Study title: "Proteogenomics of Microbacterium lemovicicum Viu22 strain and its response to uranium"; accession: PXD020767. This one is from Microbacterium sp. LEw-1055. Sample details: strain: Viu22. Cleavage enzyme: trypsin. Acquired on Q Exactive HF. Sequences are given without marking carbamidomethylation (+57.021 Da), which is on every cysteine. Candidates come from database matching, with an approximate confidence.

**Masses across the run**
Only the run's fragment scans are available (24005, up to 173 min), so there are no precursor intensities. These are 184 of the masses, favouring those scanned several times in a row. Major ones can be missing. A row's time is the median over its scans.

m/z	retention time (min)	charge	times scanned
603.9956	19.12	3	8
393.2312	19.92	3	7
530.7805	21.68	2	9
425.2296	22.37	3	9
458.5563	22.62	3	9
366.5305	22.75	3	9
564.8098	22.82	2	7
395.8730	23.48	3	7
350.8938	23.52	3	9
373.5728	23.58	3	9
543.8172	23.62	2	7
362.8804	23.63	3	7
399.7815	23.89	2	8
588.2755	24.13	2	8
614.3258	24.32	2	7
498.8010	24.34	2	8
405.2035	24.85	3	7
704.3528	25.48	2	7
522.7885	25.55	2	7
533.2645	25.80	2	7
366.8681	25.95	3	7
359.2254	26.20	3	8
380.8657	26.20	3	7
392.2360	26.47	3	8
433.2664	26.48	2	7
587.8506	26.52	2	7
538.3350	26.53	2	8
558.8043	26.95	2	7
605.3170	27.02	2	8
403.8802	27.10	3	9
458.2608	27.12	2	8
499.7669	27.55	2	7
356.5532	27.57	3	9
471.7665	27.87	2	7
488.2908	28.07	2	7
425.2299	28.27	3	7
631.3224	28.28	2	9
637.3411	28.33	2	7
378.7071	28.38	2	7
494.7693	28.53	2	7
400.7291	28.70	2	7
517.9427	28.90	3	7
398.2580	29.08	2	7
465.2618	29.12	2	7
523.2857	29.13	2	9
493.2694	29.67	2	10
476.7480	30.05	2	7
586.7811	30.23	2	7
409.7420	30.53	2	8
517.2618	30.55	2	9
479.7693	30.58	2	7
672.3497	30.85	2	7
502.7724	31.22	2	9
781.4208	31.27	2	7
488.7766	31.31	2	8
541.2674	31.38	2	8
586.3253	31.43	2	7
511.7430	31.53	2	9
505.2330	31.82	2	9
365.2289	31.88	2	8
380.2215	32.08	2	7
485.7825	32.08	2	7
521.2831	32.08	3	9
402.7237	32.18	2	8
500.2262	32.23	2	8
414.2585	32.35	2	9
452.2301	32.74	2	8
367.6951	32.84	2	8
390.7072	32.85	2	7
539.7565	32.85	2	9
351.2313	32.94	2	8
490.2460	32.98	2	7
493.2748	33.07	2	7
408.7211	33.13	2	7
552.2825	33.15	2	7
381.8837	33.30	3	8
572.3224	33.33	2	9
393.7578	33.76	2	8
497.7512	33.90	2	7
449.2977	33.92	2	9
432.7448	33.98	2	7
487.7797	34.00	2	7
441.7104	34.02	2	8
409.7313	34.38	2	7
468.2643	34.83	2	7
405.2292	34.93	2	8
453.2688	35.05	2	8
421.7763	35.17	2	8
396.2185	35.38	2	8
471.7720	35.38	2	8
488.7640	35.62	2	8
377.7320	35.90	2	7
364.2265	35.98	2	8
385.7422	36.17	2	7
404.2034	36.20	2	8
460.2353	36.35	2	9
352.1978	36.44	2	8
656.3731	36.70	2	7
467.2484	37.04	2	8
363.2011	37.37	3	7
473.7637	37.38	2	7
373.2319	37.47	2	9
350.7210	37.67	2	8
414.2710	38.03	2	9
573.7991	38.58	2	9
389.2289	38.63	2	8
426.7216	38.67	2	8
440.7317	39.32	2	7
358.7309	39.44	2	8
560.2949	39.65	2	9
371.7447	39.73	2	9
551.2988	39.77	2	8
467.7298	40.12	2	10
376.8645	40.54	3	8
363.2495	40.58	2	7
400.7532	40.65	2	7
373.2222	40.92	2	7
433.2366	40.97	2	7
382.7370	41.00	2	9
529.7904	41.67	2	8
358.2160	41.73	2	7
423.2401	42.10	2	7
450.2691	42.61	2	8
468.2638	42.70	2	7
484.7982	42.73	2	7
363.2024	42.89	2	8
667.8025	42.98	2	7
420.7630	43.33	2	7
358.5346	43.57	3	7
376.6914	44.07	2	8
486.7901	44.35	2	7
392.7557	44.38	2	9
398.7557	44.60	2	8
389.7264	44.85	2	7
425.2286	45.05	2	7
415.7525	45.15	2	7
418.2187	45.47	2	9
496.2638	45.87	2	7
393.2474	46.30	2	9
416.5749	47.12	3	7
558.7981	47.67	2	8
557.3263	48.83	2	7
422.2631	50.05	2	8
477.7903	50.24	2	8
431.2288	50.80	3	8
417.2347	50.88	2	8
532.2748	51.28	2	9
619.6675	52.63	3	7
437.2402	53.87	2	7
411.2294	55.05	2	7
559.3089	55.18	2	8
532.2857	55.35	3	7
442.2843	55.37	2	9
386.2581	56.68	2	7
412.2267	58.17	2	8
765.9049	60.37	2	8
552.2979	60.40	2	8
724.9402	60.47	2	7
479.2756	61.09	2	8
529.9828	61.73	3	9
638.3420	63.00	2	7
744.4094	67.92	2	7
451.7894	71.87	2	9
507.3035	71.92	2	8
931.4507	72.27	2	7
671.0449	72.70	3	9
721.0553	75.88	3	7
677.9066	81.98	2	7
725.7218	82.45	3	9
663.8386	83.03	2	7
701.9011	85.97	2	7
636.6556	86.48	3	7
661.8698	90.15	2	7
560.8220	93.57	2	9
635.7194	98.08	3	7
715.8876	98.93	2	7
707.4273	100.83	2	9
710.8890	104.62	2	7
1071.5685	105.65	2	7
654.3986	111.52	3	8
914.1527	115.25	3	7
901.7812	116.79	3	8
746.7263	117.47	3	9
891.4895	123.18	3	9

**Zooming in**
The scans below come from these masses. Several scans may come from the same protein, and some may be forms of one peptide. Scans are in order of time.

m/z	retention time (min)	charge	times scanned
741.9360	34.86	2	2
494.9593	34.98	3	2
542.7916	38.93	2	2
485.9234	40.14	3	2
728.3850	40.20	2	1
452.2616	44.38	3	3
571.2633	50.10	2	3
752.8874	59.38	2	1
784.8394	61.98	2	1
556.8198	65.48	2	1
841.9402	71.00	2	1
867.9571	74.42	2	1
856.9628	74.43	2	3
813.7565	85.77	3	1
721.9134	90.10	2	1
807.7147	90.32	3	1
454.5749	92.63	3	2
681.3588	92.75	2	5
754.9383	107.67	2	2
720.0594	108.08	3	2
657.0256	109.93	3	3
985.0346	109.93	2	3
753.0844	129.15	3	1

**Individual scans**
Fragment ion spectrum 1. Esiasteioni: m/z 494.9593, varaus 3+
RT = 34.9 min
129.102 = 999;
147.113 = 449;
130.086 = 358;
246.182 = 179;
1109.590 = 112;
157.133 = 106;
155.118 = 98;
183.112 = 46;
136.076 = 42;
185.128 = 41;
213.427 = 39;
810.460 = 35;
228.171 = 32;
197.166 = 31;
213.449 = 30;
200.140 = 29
Identified fragments: 129.10 = y1-H2O | 130.09 = y1-NH3 | 147.11 = y1 | 157.13 = internal AL-CO | 183.11 = b2-NH3 | 185.13 = internal AL | 200.14 = b2 | 228.17 = y2-H2O | 246.18 = y2
Top candidate: KALDNVRPTLEVK (very likely)
Protein: Small ribosomal subunit protein uS7 (rpsG, A0A2K2XT58, Microbacterium testaceum)

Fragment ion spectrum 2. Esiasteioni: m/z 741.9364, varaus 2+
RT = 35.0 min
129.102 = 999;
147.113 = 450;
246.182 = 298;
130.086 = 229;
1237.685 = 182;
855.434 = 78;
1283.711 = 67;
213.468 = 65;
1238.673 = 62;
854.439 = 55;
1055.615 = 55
Identified fragments: 129.10 = y1-H2O | 130.09 = y1-NH3 | 147.11 = y1 | 246.18 = y2 | 1055.62 = y9 | 1237.69 = b11 | 1283.71 = y11
Top candidate: KALDNVRPTLEVK (very likely)
Protein: Small ribosomal subunit protein uS7 (rpsG, A0A2K2XT58, Microbacterium testaceum)

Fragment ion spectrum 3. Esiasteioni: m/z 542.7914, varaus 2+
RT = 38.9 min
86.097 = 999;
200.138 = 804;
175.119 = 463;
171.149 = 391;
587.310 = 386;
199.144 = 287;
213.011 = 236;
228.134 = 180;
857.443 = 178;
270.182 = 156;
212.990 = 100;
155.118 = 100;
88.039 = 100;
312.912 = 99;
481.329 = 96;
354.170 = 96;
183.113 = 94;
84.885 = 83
Identified fragments: 86.10 = Imm-L/I | 175.12 = y1 | 200.14 = a2 | 228.13 = b2 | 587.31 = y5 | 857.44 = y8
Top candidate: NLGNVPSVER (likely)

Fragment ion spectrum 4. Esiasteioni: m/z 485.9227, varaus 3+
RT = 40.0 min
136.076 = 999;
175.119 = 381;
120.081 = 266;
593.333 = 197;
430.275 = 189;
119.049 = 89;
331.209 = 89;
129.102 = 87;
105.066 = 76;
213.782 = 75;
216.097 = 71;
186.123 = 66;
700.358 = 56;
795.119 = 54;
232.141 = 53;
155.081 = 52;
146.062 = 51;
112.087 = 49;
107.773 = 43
Identified fragments: 112.09 = Imm-R-NH3 | 136.08 = Imm-Y | 175.12 = y1 | 186.12 = internal GK | 216.10 = b2 | 232.14 = y2 | 331.21 = y3 | 430.28 = y4 | 593.33 = y5 | 700.36 = b7
Top candidate: SQGKEVAYYVVGR (near certain)

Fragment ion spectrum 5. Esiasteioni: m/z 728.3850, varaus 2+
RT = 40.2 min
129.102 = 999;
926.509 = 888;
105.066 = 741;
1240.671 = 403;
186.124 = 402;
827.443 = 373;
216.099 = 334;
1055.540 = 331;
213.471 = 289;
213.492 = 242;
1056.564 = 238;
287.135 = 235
Identified fragments: 186.12 = internal GK | 216.10 = b2 | 827.44 = y7 | 926.51 = y8 | 1240.67 = y11
Top candidate: SQGKEVAYYVVGR (very likely)

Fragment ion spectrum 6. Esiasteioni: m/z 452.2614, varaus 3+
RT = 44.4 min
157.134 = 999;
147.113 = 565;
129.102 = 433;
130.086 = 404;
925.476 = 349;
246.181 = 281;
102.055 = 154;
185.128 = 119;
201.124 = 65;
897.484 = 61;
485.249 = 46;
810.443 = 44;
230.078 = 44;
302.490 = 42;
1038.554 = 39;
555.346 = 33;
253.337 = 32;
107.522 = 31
Identified fragments: 102.06 = Imm-E | 129.10 = y1-H2O | 130.09 = y1-NH3 | 147.11 = y1 | 157.13 = a2 | 185.13 = b2 | 230.08 = internal DN | 246.18 = y2 | 485.25 = internal DNVR
Top candidate: ALDNVRPTLEVK (very likely)
Protein: Small ribosomal subunit protein uS7 (rpsG, A0A2K2XT58, Microbacterium testaceum)

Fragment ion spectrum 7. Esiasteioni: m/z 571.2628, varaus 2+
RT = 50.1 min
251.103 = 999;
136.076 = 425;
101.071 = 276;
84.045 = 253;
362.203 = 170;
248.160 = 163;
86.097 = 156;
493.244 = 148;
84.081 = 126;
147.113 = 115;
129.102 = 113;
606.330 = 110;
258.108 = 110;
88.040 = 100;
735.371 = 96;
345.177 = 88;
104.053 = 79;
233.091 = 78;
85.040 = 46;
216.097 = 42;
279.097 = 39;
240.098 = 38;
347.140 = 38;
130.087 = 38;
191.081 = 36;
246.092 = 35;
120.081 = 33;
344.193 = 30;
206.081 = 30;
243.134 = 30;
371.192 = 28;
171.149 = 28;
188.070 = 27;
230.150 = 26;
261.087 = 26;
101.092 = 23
Identified fragments: 84.05 = Imm-E-H2O | 84.08 = Imm-K-NH3 | 86.10 = Imm-L/I | 88.04 = a1 | 101.07 = Imm-Q | 104.05 = Imm-M | 129.10 = y1-H2O | 130.09 = y1-NH3 | 136.08 = Imm-Y | 147.11 = y1 | 216.10 = internal NT | 230.15 = y2-H2O | 240.10 = internal QE-H2O | 243.13 = internal EL | 246.09 = internal MN | 248.16 = y2 | 251.10 = a2 | 258.11 = internal QE | 261.09 = b2-H2O | 279.10 = b2 | 344.19 = y3-H2O | 345.18 = y3-NH3 | 347.14 = internal MNT | 362.20 = y3 | 371.19 = internal QEL | 493.24 = y4 | 606.33 = y5 | 735.37 = y6
Top candidate: DYQELMNTK (near certain)
Protein: Keratin, type II cytoskeletal 1 (KRT1, P04264, Homo sapiens) (or a close relative), a common contaminant

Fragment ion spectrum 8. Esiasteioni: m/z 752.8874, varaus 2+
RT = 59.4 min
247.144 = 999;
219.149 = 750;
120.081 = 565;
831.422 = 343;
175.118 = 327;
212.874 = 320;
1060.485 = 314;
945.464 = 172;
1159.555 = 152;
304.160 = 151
Identified fragments: 120.08 = Imm-F | 175.12 = y1 | 219.15 = a2 | 247.14 = b2 | 304.16 = y2 | 831.42 = y7 | 945.46 = y8 | 1060.49 = y9 | 1159.56 = y10
Top candidate: VFVVDNPTTVEER (near certain)

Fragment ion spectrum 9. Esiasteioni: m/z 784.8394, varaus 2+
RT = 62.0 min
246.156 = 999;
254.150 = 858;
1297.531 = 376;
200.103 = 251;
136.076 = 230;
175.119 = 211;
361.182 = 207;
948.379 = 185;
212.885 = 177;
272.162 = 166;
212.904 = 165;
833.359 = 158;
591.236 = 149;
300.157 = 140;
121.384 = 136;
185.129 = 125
Identified fragments: 136.08 = Imm-Y | 175.12 = y1 | 185.13 = internal LA | 246.16 = y2 | 254.15 = b3-H2O | 272.16 = b3 | 300.16 = internal LAD | 361.18 = y3 | 591.24 = y5 | 833.36 = y7 | 948.38 = y8 | 1297.53 = y11
Top candidate: ASLADYDLEDDDAR (near certain)

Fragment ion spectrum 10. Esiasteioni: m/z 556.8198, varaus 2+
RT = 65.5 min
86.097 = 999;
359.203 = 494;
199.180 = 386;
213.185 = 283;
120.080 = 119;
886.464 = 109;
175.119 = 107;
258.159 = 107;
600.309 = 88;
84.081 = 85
Identified fragments: 86.10 = Imm-L/I | 175.12 = y1 | 199.18 = a2 | 359.20 = y3 | 886.46 = y8
Top candidate: LIAELVDPSR (very likely)

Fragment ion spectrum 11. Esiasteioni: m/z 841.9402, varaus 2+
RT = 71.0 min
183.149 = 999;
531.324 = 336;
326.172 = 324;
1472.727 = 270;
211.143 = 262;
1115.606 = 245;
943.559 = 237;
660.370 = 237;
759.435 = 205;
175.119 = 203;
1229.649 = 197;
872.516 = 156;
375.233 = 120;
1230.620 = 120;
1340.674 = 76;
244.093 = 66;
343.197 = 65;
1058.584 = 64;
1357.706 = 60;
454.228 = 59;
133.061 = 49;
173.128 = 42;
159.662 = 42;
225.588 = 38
Identified fragments: 175.12 = y1 | 183.15 = a2 | 211.14 = b2 | 244.09 = internal DQ | 326.17 = b3 | 375.23 = y3 | 454.23 = b4 | 531.32 = y5 | 660.37 = y6 | 759.44 = y7 | 872.52 = y8 | 943.56 = y9 | 1058.58 = y10 | 1115.61 = y11 | 1229.65 = y12 | 1340.67 = y13-NH3 | 1357.71 = y13 | 1472.73 = y14
Top candidate: PIDQNGDALVEGVSIR (near certain)

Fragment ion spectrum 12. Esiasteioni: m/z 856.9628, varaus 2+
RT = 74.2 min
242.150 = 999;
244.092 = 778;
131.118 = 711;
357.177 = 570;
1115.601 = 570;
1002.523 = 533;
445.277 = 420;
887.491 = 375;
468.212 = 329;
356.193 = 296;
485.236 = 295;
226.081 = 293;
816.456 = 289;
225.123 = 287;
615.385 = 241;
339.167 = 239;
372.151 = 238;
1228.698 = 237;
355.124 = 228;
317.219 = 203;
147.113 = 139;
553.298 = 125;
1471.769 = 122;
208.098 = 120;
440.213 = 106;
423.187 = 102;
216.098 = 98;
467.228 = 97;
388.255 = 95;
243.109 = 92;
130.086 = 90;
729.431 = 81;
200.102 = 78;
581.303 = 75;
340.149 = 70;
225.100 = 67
Identified fragments: 130.09 = y1-NH3 | 147.11 = y1 | 200.10 = internal GAA | 216.10 = internal NE-CO | 225.12 = b2-NH3 | 226.08 = internal NE-H2O | 242.15 = b2 | 243.11 = internal QN | 244.09 = internal NE | 317.22 = y3 | 339.17 = b3-NH3 | 356.19 = b3 | 357.18 = internal NEI | 372.15 = internal QNE | 388.26 = y4 | 445.28 = y5 | 467.23 = b4-H2O | 468.21 = b4-NH3 | 485.24 = b4 | 615.39 = y7 | 729.43 = y8 | 816.46 = y9 | 887.49 = y10 | 1002.52 = y11 | 1115.60 = y12 | 1228.70 = y13 | 1471.77 = y15
Top candidate: LQNEILDASNGLGAAVK (near certain)
Protein: Small ribosomal subunit protein uS7 (rpsG, A0A2K2XT58, Microbacterium testaceum)

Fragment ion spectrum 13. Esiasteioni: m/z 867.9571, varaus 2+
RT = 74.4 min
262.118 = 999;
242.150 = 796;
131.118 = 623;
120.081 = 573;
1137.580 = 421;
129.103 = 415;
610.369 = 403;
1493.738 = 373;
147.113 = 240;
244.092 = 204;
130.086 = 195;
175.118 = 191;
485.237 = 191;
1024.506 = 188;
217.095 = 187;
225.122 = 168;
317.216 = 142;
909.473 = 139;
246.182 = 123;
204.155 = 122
Identified fragments: 129.10 = y1-H2O | 130.09 = y1-NH3 | 147.11 = y1 | 225.12 = b2-NH3 | 242.15 = b2 | 244.09 = internal NE | 246.18 = y2 | 317.22 = y3 | 485.24 = b4 | 1024.51 = y11 | 1137.58 = y12 | 1493.74 = y15
Top candidate: LQNEILDASNGLGAAVK with a sodium ion in place of a proton (+21.982 Da); the site is not settled (toss-up)
Protein: Small ribosomal subunit protein uS7 (rpsG, A0A2K2XT58, Microbacterium testaceum), if the peptide is right

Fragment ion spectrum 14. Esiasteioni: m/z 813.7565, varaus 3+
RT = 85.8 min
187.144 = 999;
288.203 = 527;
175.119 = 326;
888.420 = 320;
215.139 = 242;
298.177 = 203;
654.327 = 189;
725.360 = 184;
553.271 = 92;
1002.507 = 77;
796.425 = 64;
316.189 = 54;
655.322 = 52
Identified fragments: 175.12 = y1 | 187.14 = a2 | 215.14 = b2 | 298.18 = b3-H2O | 316.19 = b3 | 553.27 = y5 | 654.33 = y6 | 725.36 = y7 | 888.42 = y8
Top candidate: TITLGSGAVHETSALIYATGSAYR (very likely)

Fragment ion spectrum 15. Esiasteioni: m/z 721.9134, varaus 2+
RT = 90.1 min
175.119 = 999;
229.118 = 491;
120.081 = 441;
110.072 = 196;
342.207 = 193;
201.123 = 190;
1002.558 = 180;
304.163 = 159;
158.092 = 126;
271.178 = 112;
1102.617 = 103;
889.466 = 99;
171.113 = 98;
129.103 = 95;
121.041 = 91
Identified fragments: 158.09 = y1-NH3 | 171.11 = internal GL | 175.12 = y1 | 201.12 = a2 | 229.12 = b2 | 304.16 = y2 | 342.21 = b3 | 889.47 = y8 | 1002.56 = y9
Top candidate: DLIVITNTVGLER (near certain)

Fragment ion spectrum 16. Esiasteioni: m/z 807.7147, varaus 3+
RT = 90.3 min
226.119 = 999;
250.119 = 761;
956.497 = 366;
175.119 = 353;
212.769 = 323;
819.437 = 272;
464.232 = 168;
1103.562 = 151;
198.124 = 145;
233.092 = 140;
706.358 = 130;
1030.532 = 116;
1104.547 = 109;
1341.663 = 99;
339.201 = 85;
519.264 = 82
Identified fragments: 175.12 = y1 | 198.12 = internal PQ-CO | 226.12 = internal PQ | 250.12 = a2 | 339.20 = internal PQL | 464.23 = y4 | 706.36 = y6 | 819.44 = y7 | 956.50 = y8 | 1103.56 = y9 | 1341.66 = y11
Top candidate: NYPQLSFDDTHFHLIEAMSR (very likely)

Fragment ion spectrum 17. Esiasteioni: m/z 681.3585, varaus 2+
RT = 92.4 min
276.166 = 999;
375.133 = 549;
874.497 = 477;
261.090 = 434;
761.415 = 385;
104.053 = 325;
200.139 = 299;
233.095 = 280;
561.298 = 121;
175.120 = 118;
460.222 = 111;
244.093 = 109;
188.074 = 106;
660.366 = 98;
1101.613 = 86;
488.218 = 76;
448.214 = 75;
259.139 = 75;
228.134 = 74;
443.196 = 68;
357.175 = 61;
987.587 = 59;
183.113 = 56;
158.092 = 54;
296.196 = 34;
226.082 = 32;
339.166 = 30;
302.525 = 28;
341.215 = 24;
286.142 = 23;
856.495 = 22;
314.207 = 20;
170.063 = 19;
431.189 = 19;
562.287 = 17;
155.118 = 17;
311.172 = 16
Identified fragments: 104.05 = Imm-M | 158.09 = y1-NH3 | 175.12 = y1 | 200.14 = internal NI-CO | 226.08 = internal EN-H2O | 228.13 = internal NI | 233.10 = a2 | 244.09 = internal EN | 259.14 = y2-NH3 | 261.09 = b2 | 276.17 = y2 | 286.14 = internal IGD | 296.20 = internal LTV-H2O | 314.21 = internal LTV | 339.17 = internal ENI-H2O | 341.22 = internal NIL | 357.18 = internal ENI | 375.13 = b3 | 431.19 = y4-NH3 | 448.21 = y4 | 460.22 = a4 | 488.22 = b4 | 561.30 = y5 | 660.37 = y6 | 761.42 = y7 | 856.50 = y8-H2O | 874.50 = y8 | 987.59 = y9 | 1101.61 = y10
Top candidate: MENILTVIGDTR (near certain)

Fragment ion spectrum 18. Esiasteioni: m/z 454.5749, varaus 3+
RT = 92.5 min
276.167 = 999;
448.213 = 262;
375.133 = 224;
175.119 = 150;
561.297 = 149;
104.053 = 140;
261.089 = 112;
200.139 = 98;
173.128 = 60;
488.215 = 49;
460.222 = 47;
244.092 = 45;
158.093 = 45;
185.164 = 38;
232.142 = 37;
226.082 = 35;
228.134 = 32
The same neutral mass as scan 17, at another charge and at about the same time. The peaks in common include that scan's b2, b3, b4, y1, y2, y4 and y5.
Identified fragments: 104.05 = Imm-M | 158.09 = y1-NH3 | 175.12 = y1 | 200.14 = internal NI-CO | 226.08 = internal EN-H2O | 228.13 = internal NI | 244.09 = internal EN | 261.09 = b2 | 276.17 = y2 | 375.13 = b3 | 448.21 = y4 | 460.22 = a4 | 488.22 = b4 | 561.30 = y5
Top candidate: MENILTVIGDTR (near certain)

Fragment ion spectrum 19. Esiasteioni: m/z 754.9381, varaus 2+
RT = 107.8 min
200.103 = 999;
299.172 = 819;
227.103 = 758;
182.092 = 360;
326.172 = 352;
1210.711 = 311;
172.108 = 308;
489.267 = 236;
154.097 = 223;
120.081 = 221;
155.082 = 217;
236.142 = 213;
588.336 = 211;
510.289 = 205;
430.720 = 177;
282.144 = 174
Identified fragments: 172.11 = a2 | 182.09 = b2-H2O | 200.10 = b2 | 227.10 = internal PE | 282.14 = b3-NH3 | 299.17 = b3 | 326.17 = internal VPE | 489.27 = y5 | 510.29 = internal PEVLA | 588.34 = y6 | 1210.71 = y12
Top candidate: QAVPEVLALVGLDGK (very likely)
Protein: Cell division ATP-binding protein FtsE (ftsE, A0A2T7WTT4, Microbacterium testaceum)

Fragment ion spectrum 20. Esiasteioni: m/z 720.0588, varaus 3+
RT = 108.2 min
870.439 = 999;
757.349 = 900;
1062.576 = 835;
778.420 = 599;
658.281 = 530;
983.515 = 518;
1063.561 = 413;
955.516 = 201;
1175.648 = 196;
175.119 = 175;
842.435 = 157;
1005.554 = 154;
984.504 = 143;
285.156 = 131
Identified fragments: 175.12 = y1 | 285.16 = internal GIN | 658.28 = b6 | 757.35 = b7 | 778.42 = y7 | 842.44 = a8 | 870.44 = b8 | 983.52 = b9 | 1005.55 = y10 | 1062.58 = y11 | 1175.65 = y12
Top candidate: DRGDVDVLIIGGGINGLATFR (very likely)

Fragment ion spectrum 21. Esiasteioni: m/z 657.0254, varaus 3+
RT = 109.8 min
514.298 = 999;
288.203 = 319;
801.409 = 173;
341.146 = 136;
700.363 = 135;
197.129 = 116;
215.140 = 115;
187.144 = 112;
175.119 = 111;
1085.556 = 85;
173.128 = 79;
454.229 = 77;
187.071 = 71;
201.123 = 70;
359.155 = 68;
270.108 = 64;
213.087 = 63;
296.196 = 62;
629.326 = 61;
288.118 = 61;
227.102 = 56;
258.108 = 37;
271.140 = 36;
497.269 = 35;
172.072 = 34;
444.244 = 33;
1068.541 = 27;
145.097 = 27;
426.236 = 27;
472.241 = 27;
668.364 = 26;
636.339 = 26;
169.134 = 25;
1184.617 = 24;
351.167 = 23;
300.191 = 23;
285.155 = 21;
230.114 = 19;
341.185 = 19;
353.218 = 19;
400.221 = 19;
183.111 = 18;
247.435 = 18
Identified fragments: 172.07 = internal GN | 173.13 = internal TV-CO | 175.12 = y1 | 183.11 = internal TV-H2O | 187.07 = internal GE | 187.14 = internal TI-CO | 197.13 = internal TI-H2O | 201.12 = internal TV | 213.09 = internal DP | 215.14 = internal TI | 227.10 = internal PE | 230.11 = a3 | 258.11 = b3 | 270.11 = internal GET-H2O | 271.14 = internal VGN | 285.16 = internal GNL | 288.12 = internal GET | 288.20 = y2 | 300.19 = internal TVV | 341.15 = b4-H2O | 359.16 = b4 | 400.22 = y3-NH3 | 444.24 = a5 | 454.23 = b5-H2O | 472.24 = b5 | 497.27 = y4-NH3 | 514.30 = y4 | 629.33 = y5 | 668.36 = b7-H2O | 700.36 = y6 | 801.41 = y7 | 1068.54 = y10-NH3 | 1085.56 = y10 | 1184.62 = y11
Top candidate: AGETIITVVGNLTADPELR (near certain)

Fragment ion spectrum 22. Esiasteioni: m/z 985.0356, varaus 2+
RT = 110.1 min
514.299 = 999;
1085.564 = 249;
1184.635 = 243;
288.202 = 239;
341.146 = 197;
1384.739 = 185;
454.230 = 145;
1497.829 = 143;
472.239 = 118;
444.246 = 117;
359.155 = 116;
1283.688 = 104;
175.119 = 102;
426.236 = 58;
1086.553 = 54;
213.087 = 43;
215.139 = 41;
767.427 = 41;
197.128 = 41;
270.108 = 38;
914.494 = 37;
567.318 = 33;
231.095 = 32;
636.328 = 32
Same neutral mass as scan 21, in a different charge state and at about the same time. The peaks in common include that scan's b4, b5, y1, y2, y4, y10 and y11.
Identified fragments: 175.12 = y1 | 197.13 = internal TI-H2O | 213.09 = internal DP | 215.14 = internal TI | 231.10 = internal ET | 288.20 = y2 | 341.15 = b4-H2O | 359.16 = b4 | 444.25 = a5 | 454.23 = b5-H2O | 472.24 = b5 | 514.30 = y4 | 567.32 = b6-H2O | 767.43 = b8-H2O | 914.49 = y8 | 1085.56 = y10 | 1184.64 = y11 | 1283.69 = y12 | 1384.74 = y13 | 1497.83 = y14
Top candidate: AGETIITVVGNLTADPELR (near certain)

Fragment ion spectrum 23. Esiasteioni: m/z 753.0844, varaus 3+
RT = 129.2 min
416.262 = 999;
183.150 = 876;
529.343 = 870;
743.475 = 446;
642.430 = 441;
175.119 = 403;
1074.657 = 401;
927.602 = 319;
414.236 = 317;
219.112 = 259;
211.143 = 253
Identified fragments: 175.12 = y1 | 183.15 = internal PI-CO | 211.14 = internal PI | 219.11 = internal FA | 414.24 = b5 | 416.26 = y4 | 529.34 = y5 | 642.43 = y6 | 743.48 = y7 | 927.60 = y9 | 1074.66 = y10
Top candidate: VAATAVDGCGAPIFAITLIGLAR (very likely)

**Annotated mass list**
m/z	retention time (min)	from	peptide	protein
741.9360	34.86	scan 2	KALDNVRPTLEVK	rpsG
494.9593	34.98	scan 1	KALDNVRPTLEVK	rpsG
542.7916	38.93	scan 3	NLGNVPSVER (uncertain)	-
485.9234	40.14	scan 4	SQGKEVAYYVVGR	-
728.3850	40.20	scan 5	SQGKEVAYYVVGR	-
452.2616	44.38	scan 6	ALDNVRPTLEVK	rpsG
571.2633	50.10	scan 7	DYQELMNTK	KRT1 of Homo sapiens (or a close relative), a contaminant
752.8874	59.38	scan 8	VFVVDNPTTVEER	-
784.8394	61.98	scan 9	ASLADYDLEDDDAR	-
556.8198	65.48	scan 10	LIAELVDPSR	-
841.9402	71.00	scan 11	PIDQNGDALVEGVSIR	-
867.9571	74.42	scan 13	LQNEILDASNGLGAAVK plus a sodium ion in place of a proton (+21.982 Da), site not determined (only a guess)	rpsG, if the peptide is right
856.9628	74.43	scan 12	LQNEILDASNGLGAAVK	rpsG
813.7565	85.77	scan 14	TITLGSGAVHETSALIYATGSAYR	-
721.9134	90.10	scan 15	DLIVITNTVGLER	-
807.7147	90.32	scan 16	NYPQLSFDDTHFHLIEAMSR	-
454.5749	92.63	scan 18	MENILTVIGDTR	-
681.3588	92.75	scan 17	MENILTVIGDTR	-
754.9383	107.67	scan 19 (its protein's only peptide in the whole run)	QAVPEVLALVGLDGK	ftsE (rests on one peptide)
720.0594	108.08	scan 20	DRGDVDVLIIGGGINGLATFR	-
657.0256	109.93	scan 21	AGETIITVVGNLTADPELR	-
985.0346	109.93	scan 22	AGETIITVVGNLTADPELR	-
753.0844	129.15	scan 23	VAATAVDGCGAPIFAITLIGLAR	-

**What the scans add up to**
- Scans 1, 2, 6 and 12: 3 peptides of Small ribosomal subunit protein uS7 (rpsG, A0A2K2XT58, Microbacterium testaceum). These scans cover residues 64-76 and 120-136 of its 156 residues. Scan 13 may belong here too.